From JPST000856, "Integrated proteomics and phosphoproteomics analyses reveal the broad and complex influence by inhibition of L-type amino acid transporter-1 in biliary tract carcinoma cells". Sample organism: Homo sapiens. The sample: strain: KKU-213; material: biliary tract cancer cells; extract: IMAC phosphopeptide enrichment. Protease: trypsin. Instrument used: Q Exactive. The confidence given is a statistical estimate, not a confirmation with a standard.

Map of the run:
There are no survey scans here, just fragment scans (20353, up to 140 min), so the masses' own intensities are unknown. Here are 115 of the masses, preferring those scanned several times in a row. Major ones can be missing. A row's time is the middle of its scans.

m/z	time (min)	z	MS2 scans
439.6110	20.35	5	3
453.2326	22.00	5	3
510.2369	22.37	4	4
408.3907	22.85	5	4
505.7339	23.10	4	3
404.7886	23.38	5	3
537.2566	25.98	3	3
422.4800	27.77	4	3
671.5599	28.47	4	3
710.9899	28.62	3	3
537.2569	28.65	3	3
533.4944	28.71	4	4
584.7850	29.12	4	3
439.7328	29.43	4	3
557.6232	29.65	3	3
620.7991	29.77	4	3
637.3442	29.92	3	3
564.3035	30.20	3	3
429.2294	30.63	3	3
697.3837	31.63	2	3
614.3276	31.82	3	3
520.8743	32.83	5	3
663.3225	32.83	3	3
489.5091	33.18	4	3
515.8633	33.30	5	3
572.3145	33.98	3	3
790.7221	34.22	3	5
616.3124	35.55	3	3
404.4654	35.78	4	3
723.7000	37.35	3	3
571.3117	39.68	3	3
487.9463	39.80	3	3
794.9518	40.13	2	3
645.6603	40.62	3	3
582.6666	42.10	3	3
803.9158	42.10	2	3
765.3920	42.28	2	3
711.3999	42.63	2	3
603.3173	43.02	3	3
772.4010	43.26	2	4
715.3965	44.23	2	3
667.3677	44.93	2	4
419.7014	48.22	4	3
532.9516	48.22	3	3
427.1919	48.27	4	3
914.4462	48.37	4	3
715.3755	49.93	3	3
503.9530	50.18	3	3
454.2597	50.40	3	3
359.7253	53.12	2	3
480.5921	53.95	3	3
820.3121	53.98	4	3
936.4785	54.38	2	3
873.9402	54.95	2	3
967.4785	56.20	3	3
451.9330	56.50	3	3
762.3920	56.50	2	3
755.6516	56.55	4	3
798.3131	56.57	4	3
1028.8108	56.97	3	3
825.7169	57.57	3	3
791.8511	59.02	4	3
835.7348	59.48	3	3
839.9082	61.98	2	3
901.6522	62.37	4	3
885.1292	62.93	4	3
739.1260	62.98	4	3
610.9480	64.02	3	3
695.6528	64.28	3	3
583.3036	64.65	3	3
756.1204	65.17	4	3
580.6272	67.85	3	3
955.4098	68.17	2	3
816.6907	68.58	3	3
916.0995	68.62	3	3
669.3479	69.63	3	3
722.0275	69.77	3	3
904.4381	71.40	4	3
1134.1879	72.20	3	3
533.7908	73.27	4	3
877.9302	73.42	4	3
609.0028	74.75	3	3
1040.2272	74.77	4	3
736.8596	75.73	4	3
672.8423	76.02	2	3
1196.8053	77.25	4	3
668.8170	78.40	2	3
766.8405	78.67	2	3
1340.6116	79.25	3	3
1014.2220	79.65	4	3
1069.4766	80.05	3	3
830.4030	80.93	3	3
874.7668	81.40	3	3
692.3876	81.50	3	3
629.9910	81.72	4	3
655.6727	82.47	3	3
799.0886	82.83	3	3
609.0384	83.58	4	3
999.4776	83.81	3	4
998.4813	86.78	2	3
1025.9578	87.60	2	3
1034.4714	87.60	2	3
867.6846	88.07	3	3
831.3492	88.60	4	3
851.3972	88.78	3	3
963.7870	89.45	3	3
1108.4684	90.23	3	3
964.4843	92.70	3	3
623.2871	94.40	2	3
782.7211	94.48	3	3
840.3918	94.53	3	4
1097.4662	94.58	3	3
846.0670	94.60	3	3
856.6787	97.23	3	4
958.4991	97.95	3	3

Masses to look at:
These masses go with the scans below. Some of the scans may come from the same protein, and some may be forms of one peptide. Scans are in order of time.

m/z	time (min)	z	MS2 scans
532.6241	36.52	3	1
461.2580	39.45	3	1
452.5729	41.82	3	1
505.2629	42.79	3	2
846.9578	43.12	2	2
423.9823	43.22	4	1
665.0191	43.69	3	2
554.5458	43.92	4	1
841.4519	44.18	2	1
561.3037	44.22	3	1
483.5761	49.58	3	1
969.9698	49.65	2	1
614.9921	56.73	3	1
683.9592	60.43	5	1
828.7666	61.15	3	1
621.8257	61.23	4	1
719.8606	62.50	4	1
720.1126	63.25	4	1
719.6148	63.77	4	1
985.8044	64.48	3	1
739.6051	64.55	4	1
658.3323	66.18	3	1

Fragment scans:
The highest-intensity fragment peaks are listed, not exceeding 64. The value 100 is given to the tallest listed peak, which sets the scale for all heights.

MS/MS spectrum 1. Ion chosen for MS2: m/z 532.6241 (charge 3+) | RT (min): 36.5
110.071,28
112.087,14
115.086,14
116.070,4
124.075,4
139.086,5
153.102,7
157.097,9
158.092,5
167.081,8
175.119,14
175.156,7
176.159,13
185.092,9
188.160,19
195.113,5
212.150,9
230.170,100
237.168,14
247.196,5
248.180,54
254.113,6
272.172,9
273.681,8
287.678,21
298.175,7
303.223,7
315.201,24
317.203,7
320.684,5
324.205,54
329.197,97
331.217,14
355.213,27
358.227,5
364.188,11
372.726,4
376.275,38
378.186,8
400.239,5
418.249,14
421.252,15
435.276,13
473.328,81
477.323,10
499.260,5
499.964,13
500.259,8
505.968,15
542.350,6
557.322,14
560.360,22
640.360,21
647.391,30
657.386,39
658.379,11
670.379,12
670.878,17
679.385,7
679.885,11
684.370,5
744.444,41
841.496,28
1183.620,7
Peak identities: {"y1": 376.275, "y2": 473.328, "y2(2+)": 237.168, "y3": 560.360, "y4": 647.391, "y5": 744.444, "y5(2+)": 372.726, "y6": 841.496, "y6(2+)": 421.252, "b1": 331.217, "b2": 418.249, "b3(2+)": 287.678, "b4(2+)": 378.186, "y3-H2O": 542.350, "y3-NH3(2+)": 272.172, "b2-H2O": 400.239, "b3-NH3": 557.322, "b4-H3PO4": 657.386, "b4-H3PO4(2+)": 329.197, "a1": 303.223, "p-H3PO4(3+)": 499.964, "int(PS-CO)": 157.097, "int(PS-H2O)": 167.081, "int(PS)": 185.092, "int(PP)": 195.113, "immonium R-NH3": 112.087, "intact tag": 230.170}
Possible identities:
#1 (+229.16)-TSRT(+79.97)PPSSPK(+229.16), 99%
Source protein: Homocysteine-responsive endoplasmic reticulum-resident ubiquitin-like domain member 2 protein (HERPUD2, Q9BSE4)

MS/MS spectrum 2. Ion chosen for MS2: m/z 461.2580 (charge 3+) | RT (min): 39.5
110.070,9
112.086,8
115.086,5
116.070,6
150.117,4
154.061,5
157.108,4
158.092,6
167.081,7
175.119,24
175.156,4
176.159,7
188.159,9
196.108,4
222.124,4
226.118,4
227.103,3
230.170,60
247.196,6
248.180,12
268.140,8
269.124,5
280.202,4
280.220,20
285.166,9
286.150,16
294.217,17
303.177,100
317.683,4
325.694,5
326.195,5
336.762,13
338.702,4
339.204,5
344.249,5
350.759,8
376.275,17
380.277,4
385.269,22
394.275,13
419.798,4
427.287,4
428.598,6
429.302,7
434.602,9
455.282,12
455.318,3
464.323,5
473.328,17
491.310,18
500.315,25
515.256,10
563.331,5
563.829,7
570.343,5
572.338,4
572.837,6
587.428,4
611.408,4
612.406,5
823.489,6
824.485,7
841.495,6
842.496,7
Peak identities: no ion series assigned
Possible identities: not identified

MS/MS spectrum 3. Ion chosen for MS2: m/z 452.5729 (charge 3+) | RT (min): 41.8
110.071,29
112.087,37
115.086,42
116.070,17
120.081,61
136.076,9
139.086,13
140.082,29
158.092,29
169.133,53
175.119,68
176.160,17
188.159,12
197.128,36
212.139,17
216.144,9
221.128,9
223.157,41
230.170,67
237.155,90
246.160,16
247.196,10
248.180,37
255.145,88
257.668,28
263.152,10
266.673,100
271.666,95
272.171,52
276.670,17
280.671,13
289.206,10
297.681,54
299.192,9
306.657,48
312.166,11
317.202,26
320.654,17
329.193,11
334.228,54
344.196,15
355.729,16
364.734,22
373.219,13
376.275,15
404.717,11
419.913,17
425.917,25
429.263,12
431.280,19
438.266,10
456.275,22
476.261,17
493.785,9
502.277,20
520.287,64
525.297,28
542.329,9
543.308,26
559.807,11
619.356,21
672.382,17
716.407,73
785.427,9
Peak identities: {"y1": 175.119, "y2": 272.171, "y3": 373.219, "y4": 520.287, "y5": 619.356, "y6": 716.407, "b1": 317.202, "b2(2+)": 237.155, "b3(2+)": 320.654, "y1-NH3": 158.092, "y2-NH3": 255.145, "y4-H2O": 502.277, "y7-H3PO4": 785.427, "b2-NH3": 456.275, "b3-H3PO4": 542.329, "b3-H3PO4(2+)": 271.666, "b7-H3PO4(2+)": 493.785, "a1": 289.206, "p-H3PO4(3+)": 419.913, "int(PV-CO)": 169.133, "int(PV)": 197.128, "int(PVF)": 344.196, "immonium R-NH3": 112.087, "immonium F": 120.081, "intact tag": 230.170}
Possible identities:
#1 (+229.16)-SRS(+79.97)PVFTPR, 99%
Source protein: Isoform 3 of Guanine nucleotide exchange factor VAV2 (VAV2, P52735-3)

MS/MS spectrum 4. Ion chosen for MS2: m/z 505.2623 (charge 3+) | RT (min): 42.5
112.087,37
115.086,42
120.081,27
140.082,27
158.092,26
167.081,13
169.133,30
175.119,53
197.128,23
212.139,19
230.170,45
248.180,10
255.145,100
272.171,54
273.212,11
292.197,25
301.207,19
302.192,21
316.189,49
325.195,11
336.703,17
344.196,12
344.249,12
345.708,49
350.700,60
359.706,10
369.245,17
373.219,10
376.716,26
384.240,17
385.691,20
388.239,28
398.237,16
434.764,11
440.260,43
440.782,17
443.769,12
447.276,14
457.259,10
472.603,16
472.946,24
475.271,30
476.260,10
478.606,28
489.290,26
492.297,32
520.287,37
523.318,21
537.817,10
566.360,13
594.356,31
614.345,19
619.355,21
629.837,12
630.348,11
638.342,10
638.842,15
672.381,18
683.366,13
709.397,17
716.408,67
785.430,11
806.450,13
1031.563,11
Relative to scan 3, the neutral mass is about 158.07 Da heavier. Recurring here: scan 3's y1, y2, y3, y4, y5 and y6. Moved by the same mass, divided by the ion's charge: scan 3's b1 to 475.271 (b3 here), b2(2+) to 316.189 (b4(2+) here).
Peak identities: {"y1": 175.119, "y2": 272.171, "y3": 373.219, "y4": 520.287, "y5": 619.355, "y6": 716.408, "b1": 301.207, "b2": 388.239, "b3": 475.271, "b4(2+)": 316.189, "y1-NH3": 158.092, "y2-NH3": 255.145, "y7-H3PO4": 785.430, "b3-H2O": 457.259, "b4-NH3": 614.345, "b5-H3PO4(2+)": 350.700, "a1": 273.212, "a3": 447.276, "p-H3PO4(3+)": 472.603, "int(PV-CO)": 169.133, "int(PV)": 197.128, "int(PVF)": 344.196, "immonium R-NH3": 112.087, "immonium F": 120.081, "intact tag": 230.170}
Possible identities:
#1 (+229.16)-ASSRS(+79.97)PVFTPR, 99%
Source protein: Isoform 3 of Guanine nucleotide exchange factor VAV2 (VAV2, P52735-3)

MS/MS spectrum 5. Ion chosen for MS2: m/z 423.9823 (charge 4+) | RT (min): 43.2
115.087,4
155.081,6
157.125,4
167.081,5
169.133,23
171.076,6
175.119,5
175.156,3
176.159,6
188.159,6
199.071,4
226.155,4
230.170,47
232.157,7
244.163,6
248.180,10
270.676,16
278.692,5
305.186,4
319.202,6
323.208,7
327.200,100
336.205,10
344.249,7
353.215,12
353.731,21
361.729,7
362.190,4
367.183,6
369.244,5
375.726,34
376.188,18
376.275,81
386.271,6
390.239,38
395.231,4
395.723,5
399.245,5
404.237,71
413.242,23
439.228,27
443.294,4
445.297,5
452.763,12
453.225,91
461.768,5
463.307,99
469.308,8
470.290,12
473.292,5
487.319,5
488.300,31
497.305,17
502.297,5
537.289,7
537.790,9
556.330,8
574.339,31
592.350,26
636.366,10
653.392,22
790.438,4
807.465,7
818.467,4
Peak identities: {"y1": 376.275, "y2": 463.307, "y2(2+)": 232.157, "y3": 592.350, "b1": 386.271, "b2": 487.319, "b2(2+)": 244.163, "b4(2+)": 376.188, "b6(2+)": 453.225, "y2-H2O": 445.297, "y3-H2O": 574.339, "b2-H2O": 469.308, "b2-NH3": 470.290, "b4-H3PO4": 653.392, "b4-H3PO4(2+)": 327.200, "b4-H2O(2+)": 367.183, "b5-H3PO4(2+)": 375.726, "b6-H3PO4": 807.465, "b6-H3PO4(2+)": 404.237, "b7-H3PO4(2+)": 452.763, "b8-H3PO4(2+)": 502.297, "int(PG)": 155.081, "intact tag": 230.170}
Possible identities:
#1 (+229.16)-RTPS(+79.97)PGPVESK(+229.16), 99%
Source protein: Protein FAM83B (FAM83B, Q5T0W9)

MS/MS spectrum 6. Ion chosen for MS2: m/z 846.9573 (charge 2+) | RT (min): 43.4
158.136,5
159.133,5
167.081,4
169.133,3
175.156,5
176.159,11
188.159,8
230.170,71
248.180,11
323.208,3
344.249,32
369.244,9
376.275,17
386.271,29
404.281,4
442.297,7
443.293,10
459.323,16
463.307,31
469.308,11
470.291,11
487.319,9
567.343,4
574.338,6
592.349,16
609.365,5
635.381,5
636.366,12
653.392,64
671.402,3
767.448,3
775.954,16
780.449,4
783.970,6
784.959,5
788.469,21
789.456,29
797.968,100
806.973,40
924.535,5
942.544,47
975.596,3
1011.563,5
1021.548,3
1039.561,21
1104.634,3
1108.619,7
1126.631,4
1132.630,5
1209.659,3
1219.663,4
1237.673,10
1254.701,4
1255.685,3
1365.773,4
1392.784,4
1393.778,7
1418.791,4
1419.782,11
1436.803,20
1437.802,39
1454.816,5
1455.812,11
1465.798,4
The same neutral mass as scan 5, at another charge and at about the same time. The peaks in common include that scan's b1, b2, y1, y2 and y3.
Peak identities: {"y1": 376.275, "y2": 463.307, "y3": 592.349, "y5": 788.469, "y7": 942.544, "b1": 386.271, "b2": 487.319, "y3-H2O": 574.338, "y7-H2O": 924.535, "y8-H3PO4": 1011.563, "y9-H3PO4": 1108.619, "y10-H3PO4": 1209.659, "b2-H2O": 469.308, "b2-NH3": 470.291, "b3-NH3": 567.343, "b4-H3PO4": 653.392, "b9-H3PO4": 1132.630, "b10-H3PO4": 1219.663, "a2": 459.323, "p-H3PO4(2+)": 797.968, "intact tag": 230.170}
Possible identities:
#1 (+229.16)-RTPS(+79.97)PGPVESK(+229.16), 99%
Source protein: Protein FAM83B (FAM83B, Q5T0W9)

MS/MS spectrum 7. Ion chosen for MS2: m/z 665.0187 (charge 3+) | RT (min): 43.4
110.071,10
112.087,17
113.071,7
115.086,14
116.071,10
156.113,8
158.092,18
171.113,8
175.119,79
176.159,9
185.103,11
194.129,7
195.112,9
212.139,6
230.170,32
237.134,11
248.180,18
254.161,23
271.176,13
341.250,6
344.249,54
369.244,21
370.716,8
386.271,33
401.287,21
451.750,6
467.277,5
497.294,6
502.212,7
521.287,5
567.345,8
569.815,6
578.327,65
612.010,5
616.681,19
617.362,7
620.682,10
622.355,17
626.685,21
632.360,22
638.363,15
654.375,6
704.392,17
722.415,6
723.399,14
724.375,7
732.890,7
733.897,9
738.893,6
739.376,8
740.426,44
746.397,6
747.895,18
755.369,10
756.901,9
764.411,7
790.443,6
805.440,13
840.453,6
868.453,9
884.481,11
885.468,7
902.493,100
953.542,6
Peak identities: {"y1": 175.119, "y3": 401.287, "y5": 617.362, "y6": 704.392, "y7": 805.440, "y8": 902.493, "y8(2+)": 451.750, "y10(2+)": 578.327, "b1": 386.271, "y1-NH3": 158.092, "y2-NH3": 271.176, "y8-H2O": 884.481, "y8-NH3": 885.468, "y9-NH3(2+)": 521.287, "y10-NH3(2+)": 569.815, "b3-NH3": 567.345, "b4-NH3": 654.375, "b5-H3PO4": 740.426, "b5-H3PO4(2+)": 370.716, "b7-H3PO4(2+)": 497.294, "b12-H3PO4(2+)": 747.895, "p-H3PO4(3+)": 632.360, "int(PR)": 254.161, "int(PTSSE)": 502.212, "immonium R-NH3": 112.087, "intact tag": 230.170}
Possible identities:
#1 (+229.16)-RPTSS(+79.97)PRPTSSELLR, 95%
Source protein: Protein FAM83B (FAM83B, Q5T0W9)

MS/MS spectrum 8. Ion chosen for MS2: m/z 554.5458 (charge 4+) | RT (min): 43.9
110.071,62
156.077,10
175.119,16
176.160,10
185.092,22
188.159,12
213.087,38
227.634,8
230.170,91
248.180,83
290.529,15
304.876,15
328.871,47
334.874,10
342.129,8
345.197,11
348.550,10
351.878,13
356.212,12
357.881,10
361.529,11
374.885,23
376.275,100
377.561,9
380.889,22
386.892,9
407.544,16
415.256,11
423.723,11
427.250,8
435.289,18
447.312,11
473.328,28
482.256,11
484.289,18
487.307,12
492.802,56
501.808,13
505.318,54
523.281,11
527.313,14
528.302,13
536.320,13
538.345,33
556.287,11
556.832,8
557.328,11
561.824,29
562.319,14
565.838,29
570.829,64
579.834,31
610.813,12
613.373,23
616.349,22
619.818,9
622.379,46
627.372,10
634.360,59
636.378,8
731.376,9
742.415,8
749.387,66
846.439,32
Peak identities: {"y1": 376.275, "y2": 505.318, "y3": 634.360, "y4": 749.387, "y5": 846.439, "y5(2+)": 423.723, "b5(3+)": 361.529, "y2-H2O": 487.307, "y3-H2O": 616.349, "y4-H2O": 731.376, "b4-H3PO4(2+)": 435.289, "b5-H3PO4(2+)": 492.802, "b6-H3PO4(2+)": 536.320, "b7-H3PO4(2+)": 579.834, "b7-H2O(2+)": 619.818, "b8-H3PO4(2+)": 636.378, "b10-H3PO4(2+)": 742.415, "int(PDE)": 342.129, "intact tag": 230.170}
Possible identities:
#1 (+229.16)-RK(+229.16)GS(+79.97)DSSIPDEEK(+229.16), 90%
#2 (+229.16)-RK(+229.16)GSDS(+79.97)SIPDEEK(+229.16), 5%
Too few site-determining ions to place the modification firmly.
Source protein: Probable JmjC domain-containing histone demethylation protein 2C (JMJD1C, Q15652)

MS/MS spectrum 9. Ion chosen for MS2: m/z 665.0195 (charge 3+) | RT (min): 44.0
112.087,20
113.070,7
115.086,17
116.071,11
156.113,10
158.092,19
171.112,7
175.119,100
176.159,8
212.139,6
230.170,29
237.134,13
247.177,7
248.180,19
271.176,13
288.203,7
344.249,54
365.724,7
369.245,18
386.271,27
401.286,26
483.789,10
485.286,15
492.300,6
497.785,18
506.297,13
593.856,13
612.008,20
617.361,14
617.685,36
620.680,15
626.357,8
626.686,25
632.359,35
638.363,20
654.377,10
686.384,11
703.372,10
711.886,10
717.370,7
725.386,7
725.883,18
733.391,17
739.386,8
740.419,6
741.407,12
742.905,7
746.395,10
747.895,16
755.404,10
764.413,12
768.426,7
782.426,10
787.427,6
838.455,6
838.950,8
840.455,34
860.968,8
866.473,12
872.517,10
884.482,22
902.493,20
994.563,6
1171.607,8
Same precursor as scan 7. A modification may sit on another residue here, which would move the fragments between the two sites. Recurring here: that scan's b1, y1, y3 and y5.
Peak identities: {"y1": 175.119, "y2": 288.203, "y3": 401.286, "y5": 617.361, "b1": 386.271, "b7(2+)": 506.297, "y1-NH3": 158.092, "y2-NH3": 271.176, "y6-H3PO4": 686.384, "y7-H3PO4": 787.427, "y8-H3PO4": 884.482, "y14-H3PO4(2+)": 755.404, "b4-NH3": 654.377, "b5-H2O": 740.419, "b5-NH3": 741.407, "b6-NH3": 838.455, "b7-NH3": 994.563, "b7-NH3(2+)": 497.785, "b12-H3PO4(2+)": 747.895, "p-H3PO4(3+)": 632.359, "immonium R-NH3": 112.087, "intact tag": 230.170}
Possible identities:
#1 (+229.16)-RPTSSPRPTS(+79.97)SELLR, 85%
#2 (+229.16)-RPTSSPRPT(+79.97)SSELLR, 10%
Too few site-determining ions to place the modification firmly.
Source protein: Protein FAM83B (FAM83B, Q5T0W9)

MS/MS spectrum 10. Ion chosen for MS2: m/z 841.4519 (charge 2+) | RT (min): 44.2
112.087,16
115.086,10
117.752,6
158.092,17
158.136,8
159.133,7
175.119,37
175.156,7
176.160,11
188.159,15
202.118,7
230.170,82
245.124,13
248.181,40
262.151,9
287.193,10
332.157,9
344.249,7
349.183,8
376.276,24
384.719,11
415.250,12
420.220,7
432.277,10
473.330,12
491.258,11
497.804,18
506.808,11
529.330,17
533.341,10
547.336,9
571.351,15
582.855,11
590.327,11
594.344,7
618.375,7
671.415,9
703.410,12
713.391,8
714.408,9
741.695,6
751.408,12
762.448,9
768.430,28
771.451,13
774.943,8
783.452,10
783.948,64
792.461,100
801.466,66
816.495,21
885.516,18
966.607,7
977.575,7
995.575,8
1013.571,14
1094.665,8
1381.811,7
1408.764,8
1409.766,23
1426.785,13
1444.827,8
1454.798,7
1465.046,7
Peak identities: {"y1": 175.119, "y2": 262.151, "y3": 349.183, "y4": 420.220, "y5": 491.258, "y6": 590.327, "y7": 703.410, "y8": 816.495, "b1": 287.193, "b2": 415.250, "b3": 571.351, "y1-NH3": 158.092, "y2-NH3": 245.124, "y3-NH3": 332.157, "y9-H3PO4": 885.516, "y10-H3PO4": 1013.571, "b5-H3PO4": 768.430, "b7-H3PO4(2+)": 497.804, "b8-H3PO4(2+)": 547.336, "b9-H3PO4(2+)": 582.855, "b10-H3PO4(2+)": 618.375, "p-H3PO4(2+)": 792.461, "immonium R-NH3": 112.087, "intact tag": 230.170}
Possible identities:
#1 (+229.16)-GQRQS(+79.97)IIVAASSR, 99%
Source protein: FERM, ARHGEF and pleckstrin domain-containing protein 1 (FARP1, Q9Y4F1)

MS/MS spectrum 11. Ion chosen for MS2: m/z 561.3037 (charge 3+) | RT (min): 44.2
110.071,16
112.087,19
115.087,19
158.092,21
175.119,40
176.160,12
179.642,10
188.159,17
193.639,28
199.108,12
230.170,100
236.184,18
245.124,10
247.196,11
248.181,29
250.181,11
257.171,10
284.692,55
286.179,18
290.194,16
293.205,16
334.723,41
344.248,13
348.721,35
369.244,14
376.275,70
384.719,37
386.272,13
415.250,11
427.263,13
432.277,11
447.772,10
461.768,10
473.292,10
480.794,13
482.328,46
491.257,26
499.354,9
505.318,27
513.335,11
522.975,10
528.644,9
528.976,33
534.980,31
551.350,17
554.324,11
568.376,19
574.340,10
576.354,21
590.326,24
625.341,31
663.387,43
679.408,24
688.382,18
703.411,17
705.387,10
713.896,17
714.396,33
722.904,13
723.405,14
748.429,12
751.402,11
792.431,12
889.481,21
The same neutral mass as scan 10, in a different charge state and at about the same time. Recurring here: scan 10's b2, y1, y5, y6 and y7.
Peak identities: {"y1": 175.119, "y5": 491.257, "y6": 590.326, "y7": 703.411, "b2": 415.250, "b3(2+)": 286.179, "y1-NH3": 158.092, "y2-NH3": 245.124, "b3-NH3": 554.324, "b5-H3PO4(2+)": 384.719, "p-H3PO4(3+)": 528.644, "immonium R-NH3": 112.087, "intact tag": 230.170}
Possible identities:
#1 (+229.16)-GQRQS(+79.97)IIVAASSR, 99%
Source protein: FERM, ARHGEF and pleckstrin domain-containing protein 1 (FARP1, Q9Y4F1)

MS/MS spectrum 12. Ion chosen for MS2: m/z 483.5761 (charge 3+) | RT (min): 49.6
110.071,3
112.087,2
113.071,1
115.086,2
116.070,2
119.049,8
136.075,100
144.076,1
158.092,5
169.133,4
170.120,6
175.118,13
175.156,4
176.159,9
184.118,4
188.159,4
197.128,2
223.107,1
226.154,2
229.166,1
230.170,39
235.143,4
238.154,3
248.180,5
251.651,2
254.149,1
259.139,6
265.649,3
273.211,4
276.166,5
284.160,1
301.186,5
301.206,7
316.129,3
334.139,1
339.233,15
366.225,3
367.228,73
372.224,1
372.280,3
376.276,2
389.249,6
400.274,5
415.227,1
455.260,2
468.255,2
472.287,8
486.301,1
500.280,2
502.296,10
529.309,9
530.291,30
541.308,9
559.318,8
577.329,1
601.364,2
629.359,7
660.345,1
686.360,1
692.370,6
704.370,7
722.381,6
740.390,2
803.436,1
Peak identities: {"y1": 175.118, "y2": 276.166, "y3": 389.249, "b1": 367.228, "b1(2+)": 184.118, "b2": 530.291, "b2(2+)": 265.649, "b3": 629.359, "y1-NH3": 158.092, "y2-NH3": 259.139, "y3-NH3": 372.224, "y4-H3PO4": 472.287, "y5-H3PO4": 559.318, "y6-H3PO4": 722.381, "a1": 339.233, "a2": 502.296, "a3": 601.364, "immonium H": 110.071, "immonium R-NH3": 112.087, "immonium Y": 136.075, "intact tag": 230.170}
Possible identities:
#1 (+229.16)-HYVYST(+79.97)LTR, 55%
#2 (+229.16)-HYVYS(+79.97)TLTR, 20%
#3 (+229.16)-HYVY(+79.97)STLTR, 20%
Too few site-determining ions to place the modification firmly.
Source protein: Protein FAM83B (FAM83B, Q5T0W9)

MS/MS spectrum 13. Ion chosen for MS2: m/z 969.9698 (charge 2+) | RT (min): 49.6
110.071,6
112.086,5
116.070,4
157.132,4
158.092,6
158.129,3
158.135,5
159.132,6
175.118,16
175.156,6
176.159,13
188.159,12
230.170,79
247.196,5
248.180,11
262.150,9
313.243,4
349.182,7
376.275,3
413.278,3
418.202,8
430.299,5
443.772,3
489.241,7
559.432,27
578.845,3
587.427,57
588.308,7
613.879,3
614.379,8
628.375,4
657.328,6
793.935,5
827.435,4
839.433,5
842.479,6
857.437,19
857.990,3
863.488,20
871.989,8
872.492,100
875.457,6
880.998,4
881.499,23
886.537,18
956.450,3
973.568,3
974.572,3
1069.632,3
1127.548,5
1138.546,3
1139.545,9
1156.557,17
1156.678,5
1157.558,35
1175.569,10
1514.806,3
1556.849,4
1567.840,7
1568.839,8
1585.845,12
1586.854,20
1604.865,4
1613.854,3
Peak identities: {"y1": 175.118, "y2": 262.150, "y3": 349.182, "b1": 587.427, "b4": 886.537, "b5": 973.568, "y1-NH3": 158.092, "y4-H3PO4": 418.202, "y5-H3PO4": 489.241, "y6-H3PO4": 588.308, "b6-NH3": 1069.632, "a1": 559.432, "immonium R-NH3": 112.086, "intact tag": 230.170, "b5 iso1": 974.572}
Possible identities:
#1 (+229.16)-K(+229.16)PSDSLS(+79.97)VAS(+79.97)SSR, 85%
#2 (+229.16)-K(+229.16)PSDS(+79.97)LSVAS(+79.97)SSR, 5%
Too few site-determining ions to place the modification firmly.
Source protein: Protein FAM83B (FAM83B, Q5T0W9)

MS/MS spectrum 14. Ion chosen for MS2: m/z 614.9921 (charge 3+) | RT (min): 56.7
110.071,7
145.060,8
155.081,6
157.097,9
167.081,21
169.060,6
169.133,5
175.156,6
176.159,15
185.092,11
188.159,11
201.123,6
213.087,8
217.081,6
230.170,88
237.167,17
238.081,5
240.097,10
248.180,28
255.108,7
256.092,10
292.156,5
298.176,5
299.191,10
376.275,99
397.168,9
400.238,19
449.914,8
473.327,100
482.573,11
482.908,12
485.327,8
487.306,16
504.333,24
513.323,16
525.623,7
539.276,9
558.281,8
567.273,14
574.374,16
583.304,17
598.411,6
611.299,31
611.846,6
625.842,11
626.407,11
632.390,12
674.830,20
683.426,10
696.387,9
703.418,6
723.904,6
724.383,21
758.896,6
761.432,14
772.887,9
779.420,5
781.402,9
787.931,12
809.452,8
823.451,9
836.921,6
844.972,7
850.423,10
Peak identities: {"y1": 376.275, "y2": 473.327, "y2(2+)": 237.167, "y3": 574.374, "y4": 703.418, "y12(2+)": 723.904, "b1": 397.168, "b3": 611.299, "b4": 724.383, "b5": 781.402, "b2-H3PO4": 400.238, "b3-H3PO4": 513.323, "b4-H3PO4": 626.407, "b5-H3PO4": 683.426, "b6-H2O": 850.423, "a3": 583.304, "a4": 696.387, "int(GS)": 145.060, "int(SE)": 217.081, "intact tag": 230.170}
Possible identities:
#1 (+229.16)-S(+79.97)TIIGSQGSETPK(+229.16), 90%
#2 (+229.16)-ST(+79.97)IIGSQGSETPK(+229.16), 5%
Too few site-determining ions to place the modification firmly.
Source protein: Protein FAM83B (FAM83B, Q5T0W9)

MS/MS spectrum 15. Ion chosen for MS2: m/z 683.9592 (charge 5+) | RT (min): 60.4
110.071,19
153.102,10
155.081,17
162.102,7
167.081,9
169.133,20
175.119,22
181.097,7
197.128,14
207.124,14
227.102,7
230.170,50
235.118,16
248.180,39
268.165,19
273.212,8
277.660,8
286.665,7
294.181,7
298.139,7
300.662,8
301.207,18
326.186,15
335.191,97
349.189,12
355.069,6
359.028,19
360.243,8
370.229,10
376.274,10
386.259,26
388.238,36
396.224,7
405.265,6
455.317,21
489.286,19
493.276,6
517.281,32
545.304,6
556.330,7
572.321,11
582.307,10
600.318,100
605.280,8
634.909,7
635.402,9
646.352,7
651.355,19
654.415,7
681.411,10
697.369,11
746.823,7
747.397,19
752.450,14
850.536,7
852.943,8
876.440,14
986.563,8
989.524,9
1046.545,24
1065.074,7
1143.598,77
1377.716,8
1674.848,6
Peak identities: {"y1": 175.119, "y4": 545.304, "y5": 646.352, "y6": 747.397, "y7": 876.440, "y8": 989.524, "y9": 1046.545, "y10": 1143.598, "y12": 1377.716, "y15": 1674.848, "y17(2+)": 1065.074, "b1": 301.207, "b2": 388.238, "b3": 517.281, "b2-H2O": 370.229, "b4-H3PO4": 600.318, "b5-H3PO4": 697.369, "a1": 273.212, "a2": 360.243, "a3": 489.286, "int(PG)": 155.081, "int(PV-CO)": 169.133, "int(PV)": 197.128, "int(PH-CO)": 207.124, "int(PE)": 227.102, "int(PH)": 235.118, "int(PVA)": 268.165, "int(PPV)": 294.181, "int(PEA)": 298.139, "int(PVAQ)": 396.224, "int(PK(+229.16))": 455.317, "int(PPVAQ)": 493.276, "int(AQPK(+229.16))": 654.415, "int(PK(+229.16)PE)": 681.411, "int(PK(+229.16)PEA)": 752.450, "int(PVAQPK(+229.16))": 850.536, "immonium H": 110.071, "intact tag": 230.170}
Possible identities:
#1 (+229.16)-ASET(+79.97)PPPVAQPK(+229.16)PEAPHPGLETTLQER, 99%
Source protein: Coiled-coil and C2 domain-containing protein 1A (CC2D1A, Q6P1N0)

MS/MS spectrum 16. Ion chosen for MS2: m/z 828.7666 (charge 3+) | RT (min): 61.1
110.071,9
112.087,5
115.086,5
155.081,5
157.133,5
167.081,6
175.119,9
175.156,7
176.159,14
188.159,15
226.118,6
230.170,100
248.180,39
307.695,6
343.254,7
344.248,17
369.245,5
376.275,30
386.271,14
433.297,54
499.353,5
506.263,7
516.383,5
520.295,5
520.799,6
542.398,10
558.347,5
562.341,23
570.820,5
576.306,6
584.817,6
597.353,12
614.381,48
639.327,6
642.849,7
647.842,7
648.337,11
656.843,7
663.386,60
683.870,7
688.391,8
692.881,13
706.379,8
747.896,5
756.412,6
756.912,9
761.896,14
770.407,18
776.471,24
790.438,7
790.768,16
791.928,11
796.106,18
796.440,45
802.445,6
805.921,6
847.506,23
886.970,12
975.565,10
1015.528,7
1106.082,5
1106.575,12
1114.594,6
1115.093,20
Peak identities: {"y1": 376.275, "y2": 433.297, "y3": 562.341, "y4": 663.386, "y5": 776.471, "y6": 847.506, "y7": 975.565, "b1": 386.271, "b2": 499.353, "b3": 614.381, "b3(2+)": 307.695, "y15-H3PO4(2+)": 886.970, "b3-NH3": 597.353, "b7-H3PO4(2+)": 520.295, "b8-H3PO4(2+)": 584.817, "b10-H3PO4(2+)": 656.843, "b11-H3PO4(2+)": 706.379, "b12-H3PO4(2+)": 770.407, "b13-H3PO4(2+)": 805.921, "p-H3PO4(3+)": 796.106, "immonium R-NH3": 112.087, "intact tag": 230.170, "b7-H3PO4(2+) iso1": 520.799, "p-H3PO4(3+) iso1": 796.440}
Possible identities:
#1 (+229.16)-RLDS(+79.97)RAEEGSVQAITEGK(+229.16), 95%
Source protein: Tubby-related protein 4 (TULP4, Q9NRJ4)

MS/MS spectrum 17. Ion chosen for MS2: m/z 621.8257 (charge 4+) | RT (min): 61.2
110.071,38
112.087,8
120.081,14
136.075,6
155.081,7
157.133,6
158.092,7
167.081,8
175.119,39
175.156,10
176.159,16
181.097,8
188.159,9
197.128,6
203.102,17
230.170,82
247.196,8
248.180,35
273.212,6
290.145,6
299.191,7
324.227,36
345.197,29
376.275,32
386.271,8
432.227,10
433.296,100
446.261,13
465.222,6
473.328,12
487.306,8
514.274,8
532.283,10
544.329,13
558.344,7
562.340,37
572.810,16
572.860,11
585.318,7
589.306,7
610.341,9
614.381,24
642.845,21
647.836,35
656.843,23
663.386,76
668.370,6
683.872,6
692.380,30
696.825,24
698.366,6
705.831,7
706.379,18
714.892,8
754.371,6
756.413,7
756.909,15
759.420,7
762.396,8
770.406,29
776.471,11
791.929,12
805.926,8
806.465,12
Same neutral mass as scan 16, in a different charge state and at about the same time. A modification may sit on another residue here, which would move the fragments between the two sites. Shared peaks include scan 16's b1, b3, y1, y2, y3, y4 and y5.
Peak identities: {"y1": 376.275, "y2": 433.296, "y3": 562.340, "y4": 663.386, "y5": 776.471, "b1": 386.271, "b3": 614.381, "b10(2+)": 705.831, "y3-H2O": 544.329, "b10-H3PO4(2+)": 656.843, "b10-H2O(2+)": 696.825, "b11-H3PO4(2+)": 706.379, "b12-H3PO4(2+)": 770.406, "b13-H3PO4(2+)": 805.926, "immonium R-NH3": 112.087, "intact tag": 230.170}
Possible identities:
#1 (+229.16)-RLDSRAEEGS(+79.97)VQAITEGK(+229.16), 70%
#2 (+229.16)-RLDS(+79.97)RAEEGSVQAITEGK(+229.16), 25%
Too few site-determining ions to place the modification firmly.
Source protein: Tubby-related protein 4 (TULP4, Q9NRJ4)

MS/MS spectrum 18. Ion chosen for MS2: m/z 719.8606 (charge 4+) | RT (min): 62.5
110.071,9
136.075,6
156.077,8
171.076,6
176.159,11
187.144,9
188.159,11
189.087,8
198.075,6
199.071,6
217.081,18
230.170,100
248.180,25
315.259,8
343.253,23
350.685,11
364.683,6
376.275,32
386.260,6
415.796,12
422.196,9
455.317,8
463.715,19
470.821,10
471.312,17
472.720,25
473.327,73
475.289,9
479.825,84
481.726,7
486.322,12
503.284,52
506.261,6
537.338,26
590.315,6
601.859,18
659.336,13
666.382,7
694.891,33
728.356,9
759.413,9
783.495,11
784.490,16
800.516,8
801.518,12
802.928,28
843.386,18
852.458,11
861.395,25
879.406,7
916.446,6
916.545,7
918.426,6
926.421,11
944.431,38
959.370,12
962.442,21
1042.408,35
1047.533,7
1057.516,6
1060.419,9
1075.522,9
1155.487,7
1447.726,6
Peak identities: {"y1": 376.275, "y2": 473.327, "y3(2+)": 415.796, "y4(2+)": 479.825, "y5(2+)": 537.338, "y6(2+)": 601.859, "y7(2+)": 666.382, "y8(2+)": 694.891, "y9(2+)": 759.413, "y10(2+)": 802.928, "y11(2+)": 852.458, "b1": 343.253, "b2": 503.284, "b3": 590.315, "b6": 959.370, "b7": 1060.419, "y2-H2O": 455.317, "y4-NH3(2+)": 471.312, "b4-H3PO4": 659.336, "b6-H3PO4": 861.395, "b7-H3PO4": 962.442, "b7-H2O": 1042.408, "b8-H3PO4": 1075.522, "b8-H2O": 1155.487, "a1": 315.259, "a2": 475.289, "int(DT-CO)": 189.087, "int(DT-H2O)": 199.071, "int(DT)": 217.081, "int(QK(+229.16))": 486.322, "intact tag": 230.170}
Possible identities:
#1 (+229.16)-LC(+57.02)SS(+79.97)SDTLVSEGEEN(+0.98)QK(+229.16)PK(+229.16), 85%
#2 anything else, 15%
Source protein: Protein FAM83B (FAM83B, Q5T0W9)

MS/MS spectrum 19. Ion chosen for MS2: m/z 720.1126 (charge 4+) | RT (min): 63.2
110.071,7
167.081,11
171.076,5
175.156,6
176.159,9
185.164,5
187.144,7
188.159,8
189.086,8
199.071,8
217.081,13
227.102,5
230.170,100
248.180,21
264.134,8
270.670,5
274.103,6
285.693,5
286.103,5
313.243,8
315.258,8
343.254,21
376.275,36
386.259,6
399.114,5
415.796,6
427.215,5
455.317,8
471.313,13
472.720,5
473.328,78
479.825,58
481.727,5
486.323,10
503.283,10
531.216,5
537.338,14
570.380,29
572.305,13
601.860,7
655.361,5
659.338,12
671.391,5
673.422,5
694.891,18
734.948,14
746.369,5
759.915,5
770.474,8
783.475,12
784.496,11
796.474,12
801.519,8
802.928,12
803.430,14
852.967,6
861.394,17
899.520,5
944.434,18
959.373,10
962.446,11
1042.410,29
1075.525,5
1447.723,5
Peak identities: {"y1": 376.275, "y2": 473.328, "y3(2+)": 415.796, "y4(2+)": 479.825, "y5(2+)": 537.338, "y6(2+)": 601.860, "y8(2+)": 694.891, "y10(2+)": 802.928, "b1": 343.254, "b2": 503.283, "b6": 959.373, "y2-H2O": 455.317, "y4-NH3(2+)": 471.313, "b3-H2O": 572.305, "b4-H3PO4": 659.338, "b5-H3PO4": 746.369, "b6-H3PO4": 861.394, "b7-H3PO4": 962.446, "b7-H2O": 1042.410, "b8-H3PO4": 1075.525, "a1": 315.258, "int(DT-CO)": 189.086, "int(DT-H2O)": 199.071, "int(DT)": 217.081, "int(SEG)": 274.103, "int(QK(+229.16))": 486.323, "intact tag": 230.170, "y10(2+) iso1": 803.430}
Possible identities:
#1 (+229.16)-LC(+57.02)SS(+79.97)SDTLVSEGEEN(+0.98)QK(+229.16)PK(+229.16) via the M+1 peak, 85%
#2 anything else, 15%
Source protein: Protein FAM83B (FAM83B, Q5T0W9)

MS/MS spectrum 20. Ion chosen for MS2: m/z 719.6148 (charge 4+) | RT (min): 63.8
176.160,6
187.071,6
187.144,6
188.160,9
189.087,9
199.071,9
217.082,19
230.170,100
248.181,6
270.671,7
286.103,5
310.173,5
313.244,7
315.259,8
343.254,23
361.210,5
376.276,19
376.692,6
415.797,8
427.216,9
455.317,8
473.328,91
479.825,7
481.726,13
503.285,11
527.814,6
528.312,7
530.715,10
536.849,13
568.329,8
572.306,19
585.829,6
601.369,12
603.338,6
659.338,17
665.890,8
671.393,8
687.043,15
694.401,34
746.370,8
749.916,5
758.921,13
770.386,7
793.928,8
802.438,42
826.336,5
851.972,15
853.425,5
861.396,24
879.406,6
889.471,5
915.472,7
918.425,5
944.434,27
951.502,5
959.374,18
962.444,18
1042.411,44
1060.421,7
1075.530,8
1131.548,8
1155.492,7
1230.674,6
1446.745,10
Compared with scan 18, the neutral mass is about 0.98 Da lighter. Shared peaks include scan 18's b1, b2, b6, b7, y1, y2, y3(2+) and y4(2+). Moved by the same mass, divided by the ion's charge: scan 18's y5(2+) to 536.849, y6(2+) to 601.369, y7(2+) to 665.890, y8(2+) to 694.401, y9(2+) to 758.921.
Peak identities: {"y1": 376.276, "y2": 473.328, "y3(2+)": 415.797, "y4(2+)": 479.825, "y5(2+)": 536.849, "y6(2+)": 601.369, "y7(2+)": 665.890, "y8(2+)": 694.401, "y9(2+)": 758.921, "y10(2+)": 802.438, "y11(2+)": 851.972, "b1": 343.254, "b2": 503.285, "b6": 959.374, "b7": 1060.421, "y2-H2O": 455.317, "y9-H2O(2+)": 749.916, "y10-NH3(2+)": 793.928, "b3-H3PO4": 572.306, "b4-H3PO4": 659.338, "b5-H3PO4": 746.370, "b5-H2O": 826.336, "b6-H3PO4": 861.396, "b7-H3PO4": 962.444, "b7-H2O": 1042.411, "b8-H3PO4": 1075.530, "b8-H2O": 1155.492, "a1": 315.259, "int(EG)": 187.071, "int(DT-CO)": 189.087, "int(DT-H2O)": 199.071, "int(DT)": 217.082, "intact tag": 230.170}
Possible identities:
#1 (+229.16)-LC(+57.02)S(+79.97)SSDTLVSEGEENQK(+229.16)PK(+229.16), 85%
#2 (+229.16)-LC(+57.02)SS(+79.97)SDTLVSEGEENQK(+229.16)PK(+229.16), 10%
Too few site-determining ions to place the modification firmly.
Source protein: Protein FAM83B (FAM83B, Q5T0W9)

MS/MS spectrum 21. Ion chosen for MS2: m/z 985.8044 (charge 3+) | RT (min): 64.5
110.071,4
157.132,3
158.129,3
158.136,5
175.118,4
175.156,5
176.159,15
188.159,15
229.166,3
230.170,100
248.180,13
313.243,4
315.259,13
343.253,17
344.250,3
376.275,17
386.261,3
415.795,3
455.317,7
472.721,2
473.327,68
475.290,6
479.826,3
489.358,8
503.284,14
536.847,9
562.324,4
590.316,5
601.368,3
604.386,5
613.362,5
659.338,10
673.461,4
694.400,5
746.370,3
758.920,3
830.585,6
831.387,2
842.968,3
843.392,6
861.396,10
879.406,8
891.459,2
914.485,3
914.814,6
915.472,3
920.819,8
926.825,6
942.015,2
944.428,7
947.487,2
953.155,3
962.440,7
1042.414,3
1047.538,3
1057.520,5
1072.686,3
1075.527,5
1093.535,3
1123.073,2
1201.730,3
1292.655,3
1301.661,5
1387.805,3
Compared with scan 20, this peptide measures about 79.96 Da heavier. The peaks in common include scan 20's y1, y2, y3(2+), y4(2+), y5(2+), y6(2+), y8(2+) and y9(2+).
Peak identities: {"y1": 376.275, "y2": 473.327, "y3": 830.585, "y3(2+)": 415.795, "y4(2+)": 479.826, "y5": 1072.686, "y5(2+)": 536.847, "y6": 1201.730, "y6(2+)": 601.368, "y8": 1387.805, "y8(2+)": 694.400, "y9(2+)": 758.920, "b1": 343.253, "b2": 503.284, "b3": 590.316, "b6": 879.406, "y2-H2O": 455.317, "y11-H3PO4(2+)": 842.968, "b4-H2O": 659.338, "b5-H2O": 746.370, "b6-H2O": 861.396, "b7-H3PO4": 962.440, "b7-H2O": 1042.414, "b8-H3PO4": 1075.527, "a1": 315.259, "a2": 475.290, "a3": 562.324, "intact tag": 230.170}
Possible identities:
#1 (+229.16)-LC(+57.02)SSSDT(+79.97)LVS(+79.97)EGEENQK(+229.16)PK(+229.16), 70%
#2 (+229.16)-LC(+57.02)SS(+79.97)SDTLVS(+79.97)EGEENQK(+229.16)PK(+229.16), 15%
#3 (+229.16)-LC(+57.02)SSS(+79.97)DTLVS(+79.97)EGEENQK(+229.16)PK(+229.16), 10%
Too few site-determining ions to place the modification firmly.
Source protein: Protein FAM83B (FAM83B, Q5T0W9)

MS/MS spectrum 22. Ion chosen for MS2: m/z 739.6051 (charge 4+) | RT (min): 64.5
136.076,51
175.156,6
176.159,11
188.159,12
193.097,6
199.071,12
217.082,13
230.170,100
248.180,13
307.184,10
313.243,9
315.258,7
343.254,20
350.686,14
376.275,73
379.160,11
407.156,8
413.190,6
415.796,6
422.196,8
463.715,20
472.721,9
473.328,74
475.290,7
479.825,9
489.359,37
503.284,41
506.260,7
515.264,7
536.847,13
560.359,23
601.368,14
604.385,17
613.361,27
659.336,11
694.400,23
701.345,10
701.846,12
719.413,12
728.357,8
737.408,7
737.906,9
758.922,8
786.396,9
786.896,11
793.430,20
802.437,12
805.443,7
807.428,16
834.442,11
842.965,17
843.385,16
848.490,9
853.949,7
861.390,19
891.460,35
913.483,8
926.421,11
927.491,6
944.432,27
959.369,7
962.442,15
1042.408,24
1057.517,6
Peak identities: {"y1": 376.275, "y2": 473.328, "y3(2+)": 415.796, "y4(2+)": 479.825, "y5(2+)": 536.847, "y6(2+)": 601.368, "y8(2+)": 694.400, "y9(2+)": 758.922, "b1": 343.254, "b2": 503.284, "b6": 959.369, "y10-H3PO4(2+)": 793.430, "y11-H3PO4(2+)": 842.965, "b4-H3PO4": 659.336, "b6-H3PO4": 861.390, "b7-H3PO4": 962.442, "b7-H2O": 1042.408, "a1": 315.258, "a2": 475.290, "intact tag": 230.170}
Possible identities:
#1 (+229.16)-LC(+57.02)SS(+79.97)SDTLVS(+79.97)EGEENQK(+229.16)PK(+229.16), 45%
#2 (+229.16)-LC(+57.02)S(+79.97)SSDTLVS(+79.97)EGEENQK(+229.16)PK(+229.16), 35%
#3 (+229.16)-LC(+57.02)SSS(+79.97)DTLVS(+79.97)EGEENQK(+229.16)PK(+229.16), 10%
Too few site-determining ions to place the modification firmly.
Source protein: Protein FAM83B (FAM83B, Q5T0W9)

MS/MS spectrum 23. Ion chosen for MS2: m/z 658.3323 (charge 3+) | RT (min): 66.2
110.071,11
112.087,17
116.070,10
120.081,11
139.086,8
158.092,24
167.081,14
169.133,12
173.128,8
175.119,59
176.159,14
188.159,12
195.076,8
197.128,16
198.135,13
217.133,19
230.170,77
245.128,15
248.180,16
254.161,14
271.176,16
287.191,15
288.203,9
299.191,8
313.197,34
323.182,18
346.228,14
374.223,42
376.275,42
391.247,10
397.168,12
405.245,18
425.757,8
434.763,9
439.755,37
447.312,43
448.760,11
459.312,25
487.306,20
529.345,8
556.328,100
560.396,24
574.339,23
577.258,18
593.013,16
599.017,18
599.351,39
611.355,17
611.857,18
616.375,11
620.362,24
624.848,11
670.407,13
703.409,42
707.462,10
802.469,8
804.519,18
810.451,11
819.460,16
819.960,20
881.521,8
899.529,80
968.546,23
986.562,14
Peak identities: {"y1": 175.119, "y2": 288.203, "y4": 529.345, "y5": 616.375, "y6": 703.409, "y7": 802.469, "y8": 899.529, "b1": 287.191, "b2": 374.223, "b3": 487.306, "y1-NH3": 158.092, "y2-NH3": 271.176, "y5-NH3": 599.351, "y8-H2O": 881.521, "y9-H3PO4": 968.546, "y11-H3PO4(2+)": 611.355, "b4-H3PO4": 556.328, "b6-H3PO4(2+)": 405.245, "b8-H2O(2+)": 577.258, "a2": 346.228, "a3": 459.312, "int(PV-CO)": 169.133, "int(PV)": 197.128, "int(PR)": 254.161, "immonium R-NH3": 112.087, "intact tag": 230.170, "y11-H3PO4(2+) iso1": 611.857}
Possible identities:
#1 (+229.16)-GSLS(+79.97)PRS(+79.97)PVSSLQIR, 99%
Source protein: Protein AF-10 (MLLT10, P55197)

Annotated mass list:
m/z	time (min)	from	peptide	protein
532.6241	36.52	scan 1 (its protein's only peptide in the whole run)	(+229.16)-TSRT(+79.97)PPSSPK(+229.16)	HERPUD2 (rests on one peptide)
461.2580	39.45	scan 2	unassigned	-
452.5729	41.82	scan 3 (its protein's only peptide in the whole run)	(+229.16)-SRS(+79.97)PVFTPR	VAV2 (rests on one peptide)
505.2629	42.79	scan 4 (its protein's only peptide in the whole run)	(+229.16)-ASSRS(+79.97)PVFTPR	VAV2 (rests on one peptide)
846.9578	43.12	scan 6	(+229.16)-RTPS(+79.97)PGPVESK(+229.16)	FAM83B
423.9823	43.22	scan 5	(+229.16)-RTPS(+79.97)PGPVESK(+229.16)	FAM83B
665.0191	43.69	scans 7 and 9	(+229.16)-RPTSS(+79.97)PRPTSSELLR	FAM83B
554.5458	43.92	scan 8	(+229.16)-RK(+229.16)GS(+79.97)DSSIPDEEK(+229.16) (site uncertain)	JMJD1C
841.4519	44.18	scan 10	(+229.16)-GQRQS(+79.97)IIVAASSR	FARP1
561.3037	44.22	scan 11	(+229.16)-GQRQS(+79.97)IIVAASSR	FARP1
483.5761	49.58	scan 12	(+229.16)-HYVYST(+79.97)LTR (site uncertain)	FAM83B
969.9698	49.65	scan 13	(+229.16)-K(+229.16)PSDSLS(+79.97)VAS(+79.97)SSR (site uncertain)	FAM83B
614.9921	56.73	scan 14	(+229.16)-S(+79.97)TIIGSQGSETPK(+229.16) (site uncertain)	FAM83B
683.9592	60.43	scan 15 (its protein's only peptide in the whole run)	(+229.16)-ASET(+79.97)PPPVAQPK(+229.16)PEAPHPGLETTLQER	CC2D1A (rests on one peptide)
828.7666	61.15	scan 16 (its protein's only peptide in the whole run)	(+229.16)-RLDS(+79.97)RAEEGSVQAITEGK(+229.16)	TULP4 (rests on one peptide)
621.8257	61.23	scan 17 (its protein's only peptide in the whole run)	(+229.16)-RLDSRAEEGS(+79.97)VQAITEGK(+229.16) (site uncertain)	TULP4 (rests on one peptide)
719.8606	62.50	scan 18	(+229.16)-LC(+57.02)SS(+79.97)SDTLVSEGEEN(+0.98)QK(+229.16)PK(+229.16)	FAM83B
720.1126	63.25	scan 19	(+229.16)-LC(+57.02)SS(+79.97)SDTLVSEGEEN(+0.98)QK(+229.16)PK(+229.16) via the M+1 peak	FAM83B
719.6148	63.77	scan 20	(+229.16)-LC(+57.02)S(+79.97)SSDTLVSEGEENQK(+229.16)PK(+229.16) (site uncertain)	FAM83B
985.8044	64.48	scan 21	(+229.16)-LC(+57.02)SSSDT(+79.97)LVS(+79.97)EGEENQK(+229.16)PK(+229.16) (site uncertain)	FAM83B
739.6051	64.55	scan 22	(+229.16)-LC(+57.02)SS(+79.97)SDTLVS(+79.97)EGEENQK(+229.16)PK(+229.16) (site uncertain)	FAM83B
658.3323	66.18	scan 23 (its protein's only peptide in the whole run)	(+229.16)-GSLS(+79.97)PRS(+79.97)PVSSLQIR	MLLT10 (rests on one peptide)

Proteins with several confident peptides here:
- Scans 3 and 4: 2 peptides of Isoform 3 of Guanine nucleotide exchange factor VAV2 (VAV2, P52735-3). These scans cover residues 767-777 of its 839 residues.
- Scans 5, 6, 7, 9, 12, 13, 14, 18, 19, 20, 21 and 22: 6 peptides of Protein FAM83B (FAM83B, Q5T0W9). These scans cover residues 418-430, 566-578, 682-690, 800-818, 866-876 and 911-925 of its 1011 residues.